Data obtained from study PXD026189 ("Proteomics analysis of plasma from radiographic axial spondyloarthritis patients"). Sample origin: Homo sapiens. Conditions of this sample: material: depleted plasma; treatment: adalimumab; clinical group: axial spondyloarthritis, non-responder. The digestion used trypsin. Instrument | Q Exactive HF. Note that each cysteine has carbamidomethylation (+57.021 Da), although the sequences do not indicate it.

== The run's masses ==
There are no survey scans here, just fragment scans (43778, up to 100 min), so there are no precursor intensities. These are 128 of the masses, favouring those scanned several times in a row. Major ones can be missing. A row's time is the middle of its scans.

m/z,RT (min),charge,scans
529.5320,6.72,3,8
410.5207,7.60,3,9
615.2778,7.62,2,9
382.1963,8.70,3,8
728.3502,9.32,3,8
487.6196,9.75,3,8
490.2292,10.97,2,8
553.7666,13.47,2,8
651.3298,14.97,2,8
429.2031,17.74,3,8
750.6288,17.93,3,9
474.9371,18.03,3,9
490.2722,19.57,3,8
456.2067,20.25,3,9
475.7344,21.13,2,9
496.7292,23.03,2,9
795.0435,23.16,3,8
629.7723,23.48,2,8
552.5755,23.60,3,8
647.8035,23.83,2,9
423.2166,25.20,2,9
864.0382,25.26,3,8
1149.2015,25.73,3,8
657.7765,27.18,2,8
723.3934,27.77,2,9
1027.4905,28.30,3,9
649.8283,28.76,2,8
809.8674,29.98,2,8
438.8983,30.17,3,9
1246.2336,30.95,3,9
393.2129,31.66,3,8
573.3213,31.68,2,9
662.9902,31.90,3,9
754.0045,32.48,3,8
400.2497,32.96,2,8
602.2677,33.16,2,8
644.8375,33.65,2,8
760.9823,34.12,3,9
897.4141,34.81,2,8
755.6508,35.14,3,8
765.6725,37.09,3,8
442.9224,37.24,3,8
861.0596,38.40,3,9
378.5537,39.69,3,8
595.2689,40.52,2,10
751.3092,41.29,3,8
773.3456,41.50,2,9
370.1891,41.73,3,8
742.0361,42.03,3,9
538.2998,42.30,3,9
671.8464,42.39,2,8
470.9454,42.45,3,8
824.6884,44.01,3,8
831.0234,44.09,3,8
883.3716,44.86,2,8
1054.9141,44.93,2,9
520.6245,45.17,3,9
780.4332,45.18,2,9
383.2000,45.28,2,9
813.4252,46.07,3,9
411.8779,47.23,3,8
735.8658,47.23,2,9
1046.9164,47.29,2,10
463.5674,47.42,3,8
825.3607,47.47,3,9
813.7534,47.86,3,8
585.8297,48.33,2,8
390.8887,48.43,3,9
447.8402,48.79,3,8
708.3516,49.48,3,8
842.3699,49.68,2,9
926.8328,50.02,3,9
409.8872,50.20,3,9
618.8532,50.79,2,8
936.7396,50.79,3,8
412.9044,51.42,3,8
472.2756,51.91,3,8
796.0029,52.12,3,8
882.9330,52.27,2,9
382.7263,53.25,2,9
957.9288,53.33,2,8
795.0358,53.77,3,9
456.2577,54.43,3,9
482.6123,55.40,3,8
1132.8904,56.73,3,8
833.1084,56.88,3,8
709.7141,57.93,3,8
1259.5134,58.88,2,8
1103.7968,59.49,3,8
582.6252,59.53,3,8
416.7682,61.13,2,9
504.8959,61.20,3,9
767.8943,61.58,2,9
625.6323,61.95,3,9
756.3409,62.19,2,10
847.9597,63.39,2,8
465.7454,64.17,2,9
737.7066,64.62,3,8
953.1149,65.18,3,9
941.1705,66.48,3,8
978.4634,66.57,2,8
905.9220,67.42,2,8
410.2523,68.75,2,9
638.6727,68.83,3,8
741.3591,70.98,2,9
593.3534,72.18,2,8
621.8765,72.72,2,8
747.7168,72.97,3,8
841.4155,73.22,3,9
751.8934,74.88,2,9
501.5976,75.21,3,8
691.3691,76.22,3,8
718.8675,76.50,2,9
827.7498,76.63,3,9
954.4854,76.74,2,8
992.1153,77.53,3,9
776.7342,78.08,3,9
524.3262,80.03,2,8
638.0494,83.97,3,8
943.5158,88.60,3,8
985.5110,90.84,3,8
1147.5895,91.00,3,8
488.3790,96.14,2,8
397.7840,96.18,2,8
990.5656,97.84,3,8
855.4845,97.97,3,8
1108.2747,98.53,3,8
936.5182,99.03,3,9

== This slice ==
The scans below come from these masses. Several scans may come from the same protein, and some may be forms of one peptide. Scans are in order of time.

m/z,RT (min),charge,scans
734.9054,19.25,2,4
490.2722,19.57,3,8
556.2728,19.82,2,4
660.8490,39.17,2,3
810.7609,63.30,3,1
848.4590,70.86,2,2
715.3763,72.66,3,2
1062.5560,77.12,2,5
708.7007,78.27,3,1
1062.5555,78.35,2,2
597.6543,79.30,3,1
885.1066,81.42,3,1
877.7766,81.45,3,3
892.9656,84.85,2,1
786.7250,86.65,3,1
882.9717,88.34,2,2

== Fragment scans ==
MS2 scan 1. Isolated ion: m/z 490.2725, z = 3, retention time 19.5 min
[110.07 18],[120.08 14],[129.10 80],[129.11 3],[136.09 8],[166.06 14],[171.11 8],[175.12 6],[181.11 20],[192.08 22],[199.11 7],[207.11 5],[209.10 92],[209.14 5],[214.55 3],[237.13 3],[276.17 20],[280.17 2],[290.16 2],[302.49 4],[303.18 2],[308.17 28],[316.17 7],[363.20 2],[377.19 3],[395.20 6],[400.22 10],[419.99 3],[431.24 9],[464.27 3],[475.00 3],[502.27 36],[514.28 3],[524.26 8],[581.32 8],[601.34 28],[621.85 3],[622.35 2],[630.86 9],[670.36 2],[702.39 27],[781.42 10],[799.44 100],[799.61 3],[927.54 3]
Candidate: AHVSFKPTVAQQR (99%)
Source protein: Inter-alpha-trypsin inhibitor heavy chain H2 (ITIH2, P19823)
Peak labels:
  175.12 y1
  303.18 y2
  431.24 y3
  502.27 y4
  601.34 y5
  702.39 y6
  799.44 y7
  400.22 y7++
  927.54 y8
  464.27 y8++
  581.32 y10++
  630.86 y11++
  209.10 b2
  308.17 b3
  395.20 b4
  781.42 y7-H2O
  621.85 y11-H2O++
  622.35 y11-NH3++
  290.16 b3-H2O
  377.19 b4-H2O
  524.26 b5-H2O
  181.11 a2
  171.11 VA internal
  199.11 PT internal
  209.14 HV-CO internal
  237.13 HV internal
  276.17 FK internal
  363.20 SFK internal
  110.07 immonium H
  120.08 immonium F
  129.11 immonium R

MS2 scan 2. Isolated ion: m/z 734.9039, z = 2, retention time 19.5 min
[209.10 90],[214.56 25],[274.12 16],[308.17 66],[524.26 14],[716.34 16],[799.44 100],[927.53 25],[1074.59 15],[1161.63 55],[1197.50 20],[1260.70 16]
Same neutral mass as scan 1, at another charge and at about the same time. Shared peaks include that scan's b2, b3, y7 and y8.
Candidate: AHVSFKPTVAQQR (90%)
Source protein: Inter-alpha-trypsin inhibitor heavy chain H2 (ITIH2, P19823)
Peak labels:
  799.44 y7
  927.53 y8
  1074.59 y9
  1161.63 y10
  1260.70 y11
  209.10 b2
  308.17 b3
  524.26 b5-H2O

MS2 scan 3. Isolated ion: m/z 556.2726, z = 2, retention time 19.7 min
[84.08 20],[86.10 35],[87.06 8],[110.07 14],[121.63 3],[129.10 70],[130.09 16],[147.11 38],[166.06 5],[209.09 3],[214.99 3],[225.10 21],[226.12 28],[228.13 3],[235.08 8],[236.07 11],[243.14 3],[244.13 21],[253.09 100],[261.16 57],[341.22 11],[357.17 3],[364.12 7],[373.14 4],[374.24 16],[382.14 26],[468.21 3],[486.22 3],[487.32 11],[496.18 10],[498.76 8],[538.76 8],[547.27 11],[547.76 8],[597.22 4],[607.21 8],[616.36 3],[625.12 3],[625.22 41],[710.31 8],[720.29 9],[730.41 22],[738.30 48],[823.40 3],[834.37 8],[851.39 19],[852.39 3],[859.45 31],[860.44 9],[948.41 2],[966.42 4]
Candidate: DHENELLNK (99%)
Source protein: Complement C2 (C2, P06681)
Peak labels:
  147.11 y1
  261.16 y2
  374.24 y3
  487.32 y4
  616.36 y5
  730.41 y6
  859.45 y7
  498.76 y8++
  253.09 b2
  382.14 b3
  496.18 b4
  625.22 b5
  738.30 b6
  851.39 b7
  129.10 y1-H2O
  130.09 y1-NH3
  243.14 y2-H2O
  244.13 y2-NH3
  235.08 b2-H2O
  364.12 b3-H2O
  607.21 b5-H2O
  720.29 b6-H2O
  834.37 b7-NH3
  948.41 b8-NH3
  225.10 a2
  597.22 a5
  710.31 a6
  823.40 a7
  547.27 parent-H2O++
  547.76 parent-NH3++
  228.13 LN internal
  341.22 LLN internal
  357.17 NEL internal
  373.14 ENE internal
  486.22 ENEL internal
  84.08 immonium K-NH3
  86.10 immonium L/I
  87.06 immonium N
  110.07 immonium H

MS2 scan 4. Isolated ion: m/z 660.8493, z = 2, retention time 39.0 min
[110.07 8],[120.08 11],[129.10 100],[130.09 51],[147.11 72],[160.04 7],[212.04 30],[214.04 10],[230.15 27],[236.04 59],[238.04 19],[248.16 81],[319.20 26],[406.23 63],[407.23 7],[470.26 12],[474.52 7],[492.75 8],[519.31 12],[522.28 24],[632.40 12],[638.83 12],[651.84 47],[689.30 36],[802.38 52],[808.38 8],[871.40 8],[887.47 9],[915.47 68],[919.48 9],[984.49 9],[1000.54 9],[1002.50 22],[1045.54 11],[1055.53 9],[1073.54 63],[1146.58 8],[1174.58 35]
Candidate: TW[Oxidation]RNDLISATK (70%)
Source protein: Inter-alpha-trypsin inhibitor heavy chain H2 (ITIH2, P19823), if the peptide is right
Peak labels:
  147.11 y1
  248.16 y2
  319.20 y3
  406.23 y4
  519.31 y5
  632.40 y6
  689.30 b5
  802.38 b6
  915.47 b7
  1002.50 b8
  1073.54 b9
  1174.58 b10
  129.10 y1-H2O
  130.09 y1-NH3
  230.15 y2-H2O
  1000.54 y9-NH3
  984.49 b8-H2O
  492.75 b8-H2O++
  1055.53 b9-H2O
  1045.54 a9
  651.84 parent-H2O++

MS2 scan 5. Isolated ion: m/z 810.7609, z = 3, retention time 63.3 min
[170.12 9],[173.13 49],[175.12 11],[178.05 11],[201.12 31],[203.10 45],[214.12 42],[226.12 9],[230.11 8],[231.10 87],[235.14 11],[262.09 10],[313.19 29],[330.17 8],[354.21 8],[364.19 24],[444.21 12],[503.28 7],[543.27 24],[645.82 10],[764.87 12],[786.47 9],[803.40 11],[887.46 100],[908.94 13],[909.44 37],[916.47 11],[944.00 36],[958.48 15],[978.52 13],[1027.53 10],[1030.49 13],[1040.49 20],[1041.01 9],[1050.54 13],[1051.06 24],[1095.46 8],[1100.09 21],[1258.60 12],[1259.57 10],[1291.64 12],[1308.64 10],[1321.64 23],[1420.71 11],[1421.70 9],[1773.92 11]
Candidate: TEVNVLPGAKVQ[Deamidated]FELHYQEVK via the M+1 peak (90%)
Source protein: Inter-alpha-trypsin inhibitor heavy chain H2 (ITIH2, P19823)
Peak labels:
  503.28 y4
  803.40 y6
  916.47 y7
  1321.64 y10
  1420.71 y11
  1773.92 y15
  887.46 y15++
  944.00 y16++
  1050.54 y18++
  1100.09 y19++
  231.10 b2
  330.17 b3
  444.21 b4
  543.27 b5
  1027.53 y8-H2O
  203.10 a2
  214.12 VN internal
  226.12 PGA internal
  313.19 VNV internal
  354.21 PGAK internal

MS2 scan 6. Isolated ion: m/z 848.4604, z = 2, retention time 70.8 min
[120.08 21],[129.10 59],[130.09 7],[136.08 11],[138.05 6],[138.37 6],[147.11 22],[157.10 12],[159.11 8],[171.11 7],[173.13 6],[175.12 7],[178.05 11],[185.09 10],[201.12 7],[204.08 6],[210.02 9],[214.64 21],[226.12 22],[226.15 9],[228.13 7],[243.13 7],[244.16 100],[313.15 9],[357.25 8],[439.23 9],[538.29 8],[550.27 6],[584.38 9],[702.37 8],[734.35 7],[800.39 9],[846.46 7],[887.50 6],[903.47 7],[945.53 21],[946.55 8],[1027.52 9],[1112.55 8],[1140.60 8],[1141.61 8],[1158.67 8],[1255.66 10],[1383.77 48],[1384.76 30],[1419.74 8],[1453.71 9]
Candidate: SPQPQNVVFDVQIPK (99%)
Source protein: Inter-alpha-trypsin inhibitor heavy chain H2 (ITIH2, P19823)
Peak labels:
  147.11 y1
  244.16 y2
  357.25 y3
  584.38 y5
  945.53 y8
  1383.77 y12
  185.09 b2
  313.15 b3
  1112.55 b10
  129.10 y1-H2O
  130.09 y1-NH3
  226.15 y2-H2O
  1141.61 y10-NH3
  734.35 b7-NH3
  157.10 a2
  226.12 PQ internal
  228.13 VQ internal
  439.23 PQNV internal
  120.08 immonium F

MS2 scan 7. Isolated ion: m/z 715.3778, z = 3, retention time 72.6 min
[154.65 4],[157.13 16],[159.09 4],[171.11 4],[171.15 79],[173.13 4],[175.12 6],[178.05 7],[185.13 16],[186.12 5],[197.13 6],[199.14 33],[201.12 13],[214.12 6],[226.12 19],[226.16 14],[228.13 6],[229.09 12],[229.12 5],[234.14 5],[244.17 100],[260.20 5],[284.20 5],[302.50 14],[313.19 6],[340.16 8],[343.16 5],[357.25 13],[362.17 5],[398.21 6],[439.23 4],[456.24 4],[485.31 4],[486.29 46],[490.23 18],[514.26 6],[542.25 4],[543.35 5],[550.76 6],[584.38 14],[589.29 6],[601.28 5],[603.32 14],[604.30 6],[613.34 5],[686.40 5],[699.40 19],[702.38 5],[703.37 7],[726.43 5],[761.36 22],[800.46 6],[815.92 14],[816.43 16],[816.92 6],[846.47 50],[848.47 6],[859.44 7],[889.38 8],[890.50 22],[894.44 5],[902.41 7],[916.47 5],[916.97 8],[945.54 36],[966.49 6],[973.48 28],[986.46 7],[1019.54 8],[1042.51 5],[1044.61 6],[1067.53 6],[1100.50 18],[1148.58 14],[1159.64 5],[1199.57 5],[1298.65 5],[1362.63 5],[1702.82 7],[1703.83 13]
Candidate: no confident match

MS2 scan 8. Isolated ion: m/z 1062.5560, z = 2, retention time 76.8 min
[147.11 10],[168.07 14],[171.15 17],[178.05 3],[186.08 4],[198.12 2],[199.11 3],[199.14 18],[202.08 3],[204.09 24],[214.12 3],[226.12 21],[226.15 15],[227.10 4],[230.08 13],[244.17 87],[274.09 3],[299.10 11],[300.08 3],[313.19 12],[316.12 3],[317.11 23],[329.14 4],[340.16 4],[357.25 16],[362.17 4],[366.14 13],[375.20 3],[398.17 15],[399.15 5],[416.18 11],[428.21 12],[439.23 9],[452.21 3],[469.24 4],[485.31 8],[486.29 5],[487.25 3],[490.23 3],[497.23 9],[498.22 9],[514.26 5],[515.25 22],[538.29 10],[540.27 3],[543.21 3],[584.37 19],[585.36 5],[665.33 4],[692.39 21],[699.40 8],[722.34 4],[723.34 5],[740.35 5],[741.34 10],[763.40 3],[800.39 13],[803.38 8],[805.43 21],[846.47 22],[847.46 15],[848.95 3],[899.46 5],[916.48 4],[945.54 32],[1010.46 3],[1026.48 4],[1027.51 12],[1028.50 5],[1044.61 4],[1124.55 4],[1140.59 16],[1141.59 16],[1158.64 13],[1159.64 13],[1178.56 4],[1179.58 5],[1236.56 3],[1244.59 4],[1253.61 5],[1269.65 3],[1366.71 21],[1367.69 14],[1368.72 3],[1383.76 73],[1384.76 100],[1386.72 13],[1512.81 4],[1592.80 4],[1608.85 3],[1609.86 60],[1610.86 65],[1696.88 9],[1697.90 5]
Relative to scan 6, this peptide measures about 428.19 Da heavier. Shared peaks include that scan's y1, y2, y3, y5, y8 and y12. Moved by the same mass: that scan's b3 to 741.34 (b7 here).
Candidate: VVNN[Deamidated]SPQ[Deamidated]PQNVVFDVQIPK (75%) / VVN[Deamidated]NSPQ[Deamidated]PQNVVFDVQIPK (15%)
Source protein: Inter-alpha-trypsin inhibitor heavy chain H2 (ITIH2, P19823)
Peak labels for the first candidate:
  147.11 y1
  244.17 y2
  357.25 y3
  485.31 y4
  584.37 y5
  699.40 y6
  846.47 y7
  945.54 y8
  1044.61 y9
  1158.64 y10
  1383.76 y12
  692.39 y12++
  1512.81 y13
  1609.86 y14
  805.43 y14++
  1696.88 y15
  848.95 y15++
  199.14 b2
  313.19 b3
  428.21 b4
  515.25 b5
  741.34 b7
  1179.58 b11
  226.15 y2-H2O
  1366.71 y12-NH3
  497.23 b5-H2O
  498.22 b5-NH3
  723.34 b7-H2O
  171.15 a2
  198.12 PQ-CO internal
  199.11 PQ[Deamidated]-CO internal
  202.08 NN[Deamidated]-CO internal
  214.12 VN internal
  226.12 PQ internal
  227.10 PQ[Deamidated] internal
  230.08 NN[Deamidated] internal
  299.10 NN[Deamidated]S-H2O internal
  317.11 NN[Deamidated]S internal
  329.14 VNN[Deamidated] internal
  340.16 PQN internal
  362.17 VFD internal
  416.18 VNN[Deamidated]S internal
  439.23 PQNV internal
  452.21 PQ[Deamidated]PQ internal
  490.23 FDVQ internal
  538.29 PQNVV internal
  1159.64 y10 iso1
  1384.76 y12 iso1
  1610.86 y14 iso1

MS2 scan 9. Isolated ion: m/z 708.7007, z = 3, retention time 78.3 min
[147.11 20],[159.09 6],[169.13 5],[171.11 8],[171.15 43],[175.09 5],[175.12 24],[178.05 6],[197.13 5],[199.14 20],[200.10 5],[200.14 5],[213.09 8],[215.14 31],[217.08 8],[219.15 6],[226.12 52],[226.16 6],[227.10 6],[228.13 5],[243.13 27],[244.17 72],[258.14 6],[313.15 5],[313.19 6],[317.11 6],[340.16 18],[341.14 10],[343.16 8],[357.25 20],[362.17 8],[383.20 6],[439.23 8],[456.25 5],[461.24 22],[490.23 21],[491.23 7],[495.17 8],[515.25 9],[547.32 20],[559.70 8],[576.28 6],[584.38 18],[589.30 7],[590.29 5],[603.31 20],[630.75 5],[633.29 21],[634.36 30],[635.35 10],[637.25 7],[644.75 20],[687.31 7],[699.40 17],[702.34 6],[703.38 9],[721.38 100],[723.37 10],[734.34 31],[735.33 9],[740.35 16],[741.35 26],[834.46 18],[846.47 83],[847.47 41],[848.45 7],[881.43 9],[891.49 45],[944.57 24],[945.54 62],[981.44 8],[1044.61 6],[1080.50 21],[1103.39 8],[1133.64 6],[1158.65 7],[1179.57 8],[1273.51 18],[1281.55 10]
Candidate: VVNN[Deamidated]SPQ[Deamidated]PQNVVFDVQIPK (50%) / VVNN[Deamidated]SPQPQ[Deamidated]NVVFDVQIPK (30%) / VVN[Deamidated]NSPQ[Deamidated]PQNVVFDVQIPK (5%)
Source protein: Inter-alpha-trypsin inhibitor heavy chain H2 (ITIH2, P19823)
Peak labels for the first candidate:
  147.11 y1
  244.17 y2
  357.25 y3
  584.38 y5
  699.40 y6
  846.47 y7
  945.54 y8
  1044.61 y9
  1158.65 y10
  199.14 b2
  313.19 b3
  515.25 b5
  741.35 b7
  1080.50 b10
  1179.57 b11
  226.16 y2-H2O
  635.35 y11-NH3++
  171.15 a2
  317.11 NN[Deamidated]S internal
  340.16 PQN internal
  343.16 DVQ internal
  362.17 VFD internal
  439.23 PQNV internal
  456.25 DVQI internal
  461.24 VVFD internal
  490.23 FDVQ internal

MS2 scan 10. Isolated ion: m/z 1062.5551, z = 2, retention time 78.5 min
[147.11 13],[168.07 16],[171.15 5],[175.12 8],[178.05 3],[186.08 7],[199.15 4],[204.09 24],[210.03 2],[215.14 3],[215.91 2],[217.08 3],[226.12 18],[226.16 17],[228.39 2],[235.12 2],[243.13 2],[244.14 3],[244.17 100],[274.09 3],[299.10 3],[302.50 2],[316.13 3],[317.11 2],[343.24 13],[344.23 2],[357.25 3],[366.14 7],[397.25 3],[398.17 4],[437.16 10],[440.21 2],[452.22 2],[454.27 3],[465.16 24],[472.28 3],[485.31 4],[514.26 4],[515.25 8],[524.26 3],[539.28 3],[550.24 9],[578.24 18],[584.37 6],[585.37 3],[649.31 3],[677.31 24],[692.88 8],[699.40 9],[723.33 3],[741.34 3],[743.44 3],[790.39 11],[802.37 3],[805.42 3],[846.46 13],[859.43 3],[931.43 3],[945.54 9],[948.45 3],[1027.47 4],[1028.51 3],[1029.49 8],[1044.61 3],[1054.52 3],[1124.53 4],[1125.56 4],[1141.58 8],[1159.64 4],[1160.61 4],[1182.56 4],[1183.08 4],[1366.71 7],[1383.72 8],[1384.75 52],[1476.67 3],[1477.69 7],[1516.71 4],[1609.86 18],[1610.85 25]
Candidate: VVNN[Deamidated]SPQPQN[Deamidated]VVFDVQIPK (45%) / VVN[Deamidated]NSPQPQN[Deamidated]VVFDVQIPK (40%) / VVNNSPQ[Deamidated]PQN[Deamidated]VVFDVQIPK (5%)
Source protein: Inter-alpha-trypsin inhibitor heavy chain H2 (ITIH2, P19823)
Peak labels for the first candidate:
  147.11 y1
  244.17 y2
  357.25 y3
  485.31 y4
  584.37 y5
  699.40 y6
  846.46 y7
  945.54 y8
  1044.61 y9
  1159.64 y10
  1384.75 y12
  692.88 y12++
  1609.86 y14
  199.15 b2
  515.25 b5
  226.16 y2-H2O
  723.33 b7-NH3
  948.45 b9-NH3
  171.15 a2
  226.12 PQ internal
  299.10 NN[Deamidated]S-H2O internal
  317.11 NN[Deamidated]S internal
  440.21 PQN[Deamidated]V internal
  539.28 PQN[Deamidated]VV internal

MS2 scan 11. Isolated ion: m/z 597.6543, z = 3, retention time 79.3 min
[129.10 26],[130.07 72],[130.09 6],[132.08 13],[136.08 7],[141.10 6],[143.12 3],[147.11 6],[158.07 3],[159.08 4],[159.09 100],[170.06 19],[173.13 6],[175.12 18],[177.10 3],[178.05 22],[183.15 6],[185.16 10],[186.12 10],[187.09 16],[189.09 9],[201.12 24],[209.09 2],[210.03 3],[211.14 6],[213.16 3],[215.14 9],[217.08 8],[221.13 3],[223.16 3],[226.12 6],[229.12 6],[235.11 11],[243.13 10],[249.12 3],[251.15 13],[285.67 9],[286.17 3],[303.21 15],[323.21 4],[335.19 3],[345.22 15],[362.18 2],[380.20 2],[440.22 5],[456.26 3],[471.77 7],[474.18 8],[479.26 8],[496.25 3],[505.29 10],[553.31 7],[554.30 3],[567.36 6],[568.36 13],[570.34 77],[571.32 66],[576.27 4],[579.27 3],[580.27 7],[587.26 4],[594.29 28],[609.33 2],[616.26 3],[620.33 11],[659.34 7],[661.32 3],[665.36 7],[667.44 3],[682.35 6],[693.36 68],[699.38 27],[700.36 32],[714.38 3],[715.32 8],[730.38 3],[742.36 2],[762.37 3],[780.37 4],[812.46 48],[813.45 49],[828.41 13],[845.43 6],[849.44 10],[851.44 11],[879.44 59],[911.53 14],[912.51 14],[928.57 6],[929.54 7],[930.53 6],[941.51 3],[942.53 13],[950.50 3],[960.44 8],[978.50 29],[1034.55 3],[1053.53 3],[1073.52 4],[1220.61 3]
Candidate: HLEVDVWVIEPQ[Deamidated]GLR (60%) / HLEVDVWVIEPQGLR via the M+1 peak (35%)
Source protein: Inter-alpha-trypsin inhibitor heavy chain H2 (ITIH2, P19823)
Peak labels for the first candidate:
  175.12 y1
  345.22 y3
  571.32 y5
  286.17 y5++
  700.36 y6
  813.45 y7
  912.51 y8
  251.15 b2
  380.20 b3
  479.26 b4
  594.29 b5
  693.36 b6
  879.44 b7
  440.22 b7++
  978.50 b8
  659.34 b11++
  456.26 y4-H2O
  554.30 y5-NH3
  682.35 y6-H2O
  362.18 b3-H2O
  576.27 b5-H2O
  223.16 a2
  851.44 a7
  185.16 VI-CO internal
  201.12 EV-CO internal
  213.16 VI internal
  215.14 LE-CO internal
  229.12 EV internal
  243.13 LE internal
  159.09 immonium W

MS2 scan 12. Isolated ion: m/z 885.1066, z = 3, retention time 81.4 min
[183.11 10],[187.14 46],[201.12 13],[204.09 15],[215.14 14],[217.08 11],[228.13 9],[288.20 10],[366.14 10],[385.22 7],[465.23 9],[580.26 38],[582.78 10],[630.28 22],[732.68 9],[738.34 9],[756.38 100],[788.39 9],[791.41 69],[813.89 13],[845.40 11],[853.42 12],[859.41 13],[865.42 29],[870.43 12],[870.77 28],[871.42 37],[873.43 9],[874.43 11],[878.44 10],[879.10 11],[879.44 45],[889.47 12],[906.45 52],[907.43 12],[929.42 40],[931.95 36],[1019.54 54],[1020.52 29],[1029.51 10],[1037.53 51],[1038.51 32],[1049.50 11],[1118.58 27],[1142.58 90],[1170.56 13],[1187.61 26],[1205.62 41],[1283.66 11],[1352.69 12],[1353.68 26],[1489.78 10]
Candidate: TILDDLRAEDHFSVIDFNQNIR and a sodium ion in place of a proton (+21.982 Da), position not fixed by the fragments (90%)
Source protein: Inter-alpha-trypsin inhibitor heavy chain H2 (ITIH2, P19823)
Peak labels:
  288.20 y2
  791.41 y6
  906.45 y7
  1019.54 y8
  1118.58 y9
  1205.62 y10
  1352.69 y11
  1489.78 y12
  1037.53 y17++
  215.14 b2
  465.23 b4
  580.26 b5
  582.78 b10++
  874.43 b15++
  931.95 b16++
  385.22 y3-NH3
  1187.61 y10-H2O
  865.42 b15-H2O++
  187.14 a2
  879.10 parent-H2O+++
  879.44 parent-NH3+++
  228.13 NI internal

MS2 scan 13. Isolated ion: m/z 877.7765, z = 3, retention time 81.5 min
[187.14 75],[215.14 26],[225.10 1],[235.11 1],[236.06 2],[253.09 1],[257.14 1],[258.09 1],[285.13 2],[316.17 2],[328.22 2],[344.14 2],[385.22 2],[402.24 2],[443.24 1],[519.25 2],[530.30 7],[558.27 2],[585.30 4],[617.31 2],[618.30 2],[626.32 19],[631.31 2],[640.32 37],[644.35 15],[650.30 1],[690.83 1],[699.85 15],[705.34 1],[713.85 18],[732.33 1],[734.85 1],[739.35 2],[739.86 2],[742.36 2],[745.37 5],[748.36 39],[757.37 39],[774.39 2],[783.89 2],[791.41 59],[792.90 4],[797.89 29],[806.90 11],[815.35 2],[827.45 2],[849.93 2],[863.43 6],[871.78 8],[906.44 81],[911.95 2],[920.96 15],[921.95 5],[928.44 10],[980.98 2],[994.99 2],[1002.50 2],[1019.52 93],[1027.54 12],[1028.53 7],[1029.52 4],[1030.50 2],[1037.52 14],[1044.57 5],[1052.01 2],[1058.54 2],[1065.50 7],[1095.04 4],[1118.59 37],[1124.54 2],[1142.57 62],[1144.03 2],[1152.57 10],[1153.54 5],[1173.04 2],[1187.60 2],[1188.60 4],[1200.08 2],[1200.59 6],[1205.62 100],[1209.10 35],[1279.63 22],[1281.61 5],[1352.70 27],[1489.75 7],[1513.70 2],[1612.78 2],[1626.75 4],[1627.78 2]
Against scan 12, the neutral mass is about 21.99 Da lighter. The peaks in common include scan 12's y6, y7, y8, y9, y10, y11, y12 and y17++. Moved by the same mass, divided by the ion's charge: that scan's b4 to 443.24, b5 to 558.27, b15++ to 863.43, b16++ to 920.96.
Candidate: TILDDLRAEDHFSVIDFNQNIR (99%)
Source protein: Inter-alpha-trypsin inhibitor heavy chain H2 (ITIH2, P19823)
Peak labels:
  402.24 y3
  530.30 y4
  644.35 y5
  791.41 y6
  906.44 y7
  1019.52 y8
  1118.59 y9
  1205.62 y10
  1352.70 y11
  1489.75 y12
  745.37 y12++
  980.98 y16++
  1037.52 y17++
  1095.04 y18++
  1152.57 y19++
  1209.10 y20++
  215.14 b2
  328.22 b3
  443.24 b4
  558.27 b5
  827.45 b7
  1027.54 b9
  1142.57 b10
  1279.63 b11
  640.32 b11++
  713.85 b12++
  1513.70 b13
  757.37 b13++
  1612.78 b14
  806.90 b14++
  863.43 b15++
  920.96 b16++
  385.22 y3-NH3
  257.14 y4-NH3++
  774.39 y6-NH3
  1002.50 y8-NH3
  1187.60 y10-H2O
  1188.60 y10-NH3
  1028.53 y17-H2O++
  1144.03 y19-NH3++
  1200.08 y20-H2O++
  1200.59 y20-NH3++
  1124.54 b10-H2O
  631.31 b11-H2O++
  705.34 b12-NH3++
  748.36 b13-H2O++
  797.89 b14-H2O++
  911.95 b16-H2O++
  187.14 a2
  871.78 parent-H2O+++
  225.10 DH-CO internal
  235.11 FS internal
  253.09 DH internal
  285.13 HF internal
  344.14 LDD internal

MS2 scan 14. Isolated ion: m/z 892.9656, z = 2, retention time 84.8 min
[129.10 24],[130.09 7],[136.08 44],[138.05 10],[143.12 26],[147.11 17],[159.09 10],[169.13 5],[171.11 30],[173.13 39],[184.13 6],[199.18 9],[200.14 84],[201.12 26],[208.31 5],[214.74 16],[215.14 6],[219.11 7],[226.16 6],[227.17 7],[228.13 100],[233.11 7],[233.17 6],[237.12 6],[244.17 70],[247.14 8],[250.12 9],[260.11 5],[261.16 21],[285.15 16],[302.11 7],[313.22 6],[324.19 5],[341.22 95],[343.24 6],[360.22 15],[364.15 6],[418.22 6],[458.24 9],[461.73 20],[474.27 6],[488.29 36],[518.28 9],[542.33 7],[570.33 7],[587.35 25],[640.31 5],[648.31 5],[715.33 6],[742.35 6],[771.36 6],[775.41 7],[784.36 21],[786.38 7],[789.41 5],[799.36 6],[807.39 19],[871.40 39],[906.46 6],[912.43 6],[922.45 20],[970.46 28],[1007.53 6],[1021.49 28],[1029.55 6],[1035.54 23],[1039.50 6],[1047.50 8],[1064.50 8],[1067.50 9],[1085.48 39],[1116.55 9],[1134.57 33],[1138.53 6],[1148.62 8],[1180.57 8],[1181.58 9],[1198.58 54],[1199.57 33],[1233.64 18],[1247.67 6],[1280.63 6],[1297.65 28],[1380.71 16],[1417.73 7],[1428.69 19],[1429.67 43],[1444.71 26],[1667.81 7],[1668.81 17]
Candidate: NILFVIDVSGSM[Oxidation]W[Trp->Kynurenin]GVK (85%)
Source protein: Inter-alpha-trypsin inhibitor heavy chain H2 (ITIH2, P19823)
Peak labels:
  147.11 y1
  640.31 y5
  784.36 y7
  871.40 y8
  970.46 y9
  1085.48 y10
  1198.58 y11
  1297.65 y12
  1444.71 y13
  228.13 b2
  341.22 b3
  488.29 b4
  587.35 b5
  129.10 y1-H2O
  130.09 y1-NH3
  807.39 y8-CH4SO
  906.46 y9-CH4SO
  1021.49 y10-CH4SO
  1134.57 y11-CH4SO
  1180.57 y11-H2O
  1233.64 y12-CH4SO
  1280.63 y12-NH3
  1380.71 y13-CH4SO
  324.19 b3-NH3
  570.33 b5-NH3
  200.14 a2
  313.22 a3
  199.18 IL-CO internal
  227.17 IL internal
  233.17 LF-CO internal
  247.14 FV internal
  261.16 LF internal
  159.09 immonium W
  1181.58 y11-H2O iso1

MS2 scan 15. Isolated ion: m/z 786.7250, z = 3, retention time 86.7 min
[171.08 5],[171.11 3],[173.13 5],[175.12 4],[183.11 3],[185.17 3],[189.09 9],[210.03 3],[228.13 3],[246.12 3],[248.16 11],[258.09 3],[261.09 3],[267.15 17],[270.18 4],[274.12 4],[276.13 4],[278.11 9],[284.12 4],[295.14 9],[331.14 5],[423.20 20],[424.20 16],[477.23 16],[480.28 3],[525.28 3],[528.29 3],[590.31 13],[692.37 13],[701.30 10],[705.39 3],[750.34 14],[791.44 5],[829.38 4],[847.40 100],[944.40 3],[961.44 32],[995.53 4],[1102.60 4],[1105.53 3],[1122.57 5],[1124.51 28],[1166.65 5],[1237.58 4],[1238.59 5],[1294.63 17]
Candidate: FFQVGLVSWGLYNPCLGSADK (99%)
Source protein: Complement C2 (C2, P06681)
Peak labels:
  477.23 y5
  590.31 y6
  750.34 y7
  847.40 y8
  424.20 y8++
  961.44 y9
  1124.51 y10
  1237.58 y11
  1294.63 y12
  295.14 b2
  423.20 b3
  692.37 b6
  791.44 b7
  829.38 y8-H2O
  944.40 y9-NH3
  267.15 a2
  171.11 GL internal
  228.13 QV internal
  246.12 SW-CO internal
  258.09 PC internal
  270.18 VGL internal
  274.12 SW internal
  276.13 FQ internal
  278.11 YN internal
  331.14 SWG internal

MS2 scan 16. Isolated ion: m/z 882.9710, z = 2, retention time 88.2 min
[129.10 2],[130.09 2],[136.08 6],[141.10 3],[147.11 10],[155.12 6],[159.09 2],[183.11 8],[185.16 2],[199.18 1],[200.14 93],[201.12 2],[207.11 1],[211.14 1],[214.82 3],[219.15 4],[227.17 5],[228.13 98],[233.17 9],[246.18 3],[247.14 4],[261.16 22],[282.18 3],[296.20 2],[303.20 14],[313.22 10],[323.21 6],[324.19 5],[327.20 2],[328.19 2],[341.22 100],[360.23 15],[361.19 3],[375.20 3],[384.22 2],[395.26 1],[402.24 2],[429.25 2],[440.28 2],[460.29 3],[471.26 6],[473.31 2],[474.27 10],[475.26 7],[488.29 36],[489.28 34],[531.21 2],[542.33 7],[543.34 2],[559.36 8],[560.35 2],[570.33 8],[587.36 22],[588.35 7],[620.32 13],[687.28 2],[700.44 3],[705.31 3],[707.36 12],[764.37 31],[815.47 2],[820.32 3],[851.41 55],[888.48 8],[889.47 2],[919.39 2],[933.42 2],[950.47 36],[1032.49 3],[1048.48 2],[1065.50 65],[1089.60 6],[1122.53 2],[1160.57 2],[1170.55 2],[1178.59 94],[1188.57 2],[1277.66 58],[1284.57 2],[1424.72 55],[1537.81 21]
Relative to scan 14, this peptide measures about 19.99 Da lighter. Recurring here: that scan's b2, b3, b4, b5 and y1. Moved by the same mass: scan 14's y5 to 620.32, y7 to 764.37, y8 to 851.41, y9 to 950.47, y10 to 1065.50.
Candidate: NILFVIDVSGSMWGVK (99%)
Source protein: Inter-alpha-trypsin inhibitor heavy chain H2 (ITIH2, P19823)
Peak labels:
  147.11 y1
  246.18 y2
  303.20 y3
  489.28 y4
  620.32 y5
  707.36 y6
  764.37 y7
  851.41 y8
  950.47 y9
  1065.50 y10
  1178.59 y11
  1277.66 y12
  1424.72 y13
  1537.81 y14
  228.13 b2
  341.22 b3
  488.29 b4
  587.36 b5
  700.44 b6
  815.47 b7
  129.10 y1-H2O
  130.09 y1-NH3
  1048.48 y10-NH3
  1160.57 y11-H2O
  323.21 b3-H2O
  324.19 b3-NH3
  471.26 b4-NH3
  570.33 b5-NH3
  200.14 a2
  313.22 a3
  460.29 a4
  559.36 a5
  199.18 IL-CO internal
  219.15 FV-CO internal
  227.17 IL internal
  233.17 LF-CO internal
  247.14 FV internal
  261.16 LF internal
  328.19 VID internal
  360.23 LFV internal
  473.31 ILFV internal
  475.26 FVID internal
  159.09 immonium W

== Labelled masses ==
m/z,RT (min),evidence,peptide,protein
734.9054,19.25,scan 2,AHVSFKPTVAQQR,ITIH2
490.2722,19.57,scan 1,AHVSFKPTVAQQR,ITIH2
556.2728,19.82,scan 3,DHENELLNK,C2
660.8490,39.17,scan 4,TW[Oxidation]RNDLISATK (uncertain),"ITIH2, if the peptide is right"
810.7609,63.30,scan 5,TEVNVLPGAKVQ[Deamidated]FELHYQEVK via the M+1 peak,ITIH2
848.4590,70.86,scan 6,SPQPQNVVFDVQIPK,ITIH2
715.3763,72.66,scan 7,unknown,-
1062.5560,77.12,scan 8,VVNN[Deamidated]SPQ[Deamidated]PQNVVFDVQIPK (site uncertain),ITIH2
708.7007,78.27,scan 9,VVNN[Deamidated]SPQ[Deamidated]PQNVVFDVQIPK (site uncertain),ITIH2
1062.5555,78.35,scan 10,VVNN[Deamidated]SPQPQN[Deamidated]VVFDVQIPK (site uncertain),ITIH2
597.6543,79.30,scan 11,HLEVDVWVIEPQ[Deamidated]GLR (uncertain),ITIH2
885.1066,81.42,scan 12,"TILDDLRAEDHFSVIDFNQNIR plus a sodium ion in place of a proton (+21.982 Da), site not determined",ITIH2
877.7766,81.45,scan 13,TILDDLRAEDHFSVIDFNQNIR,ITIH2
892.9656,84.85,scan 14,NILFVIDVSGSM[Oxidation]W[Trp->Kynurenin]GVK,ITIH2
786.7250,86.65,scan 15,FFQVGLVSWGLYNPCLGSADK,C2
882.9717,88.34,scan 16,NILFVIDVSGSMWGVK,ITIH2

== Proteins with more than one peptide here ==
- Scans 1, 2, 5, 6, 8, 9, 10, 11, 12, 13, 14 and 16: 7 peptides of Inter-alpha-trypsin inhibitor heavy chain H2 (ITIH2, P19823). These scans cover residues 94-112, 167-187, 208-222, 247-259, 310-325 and 335-356 of its 946 residues. Scan 4 may belong here too.
- Scans 3 and 15: 2 peptides of Complement C2 (C2, P06681). These scans cover residues 602-610 and 691-711 of its 752 residues.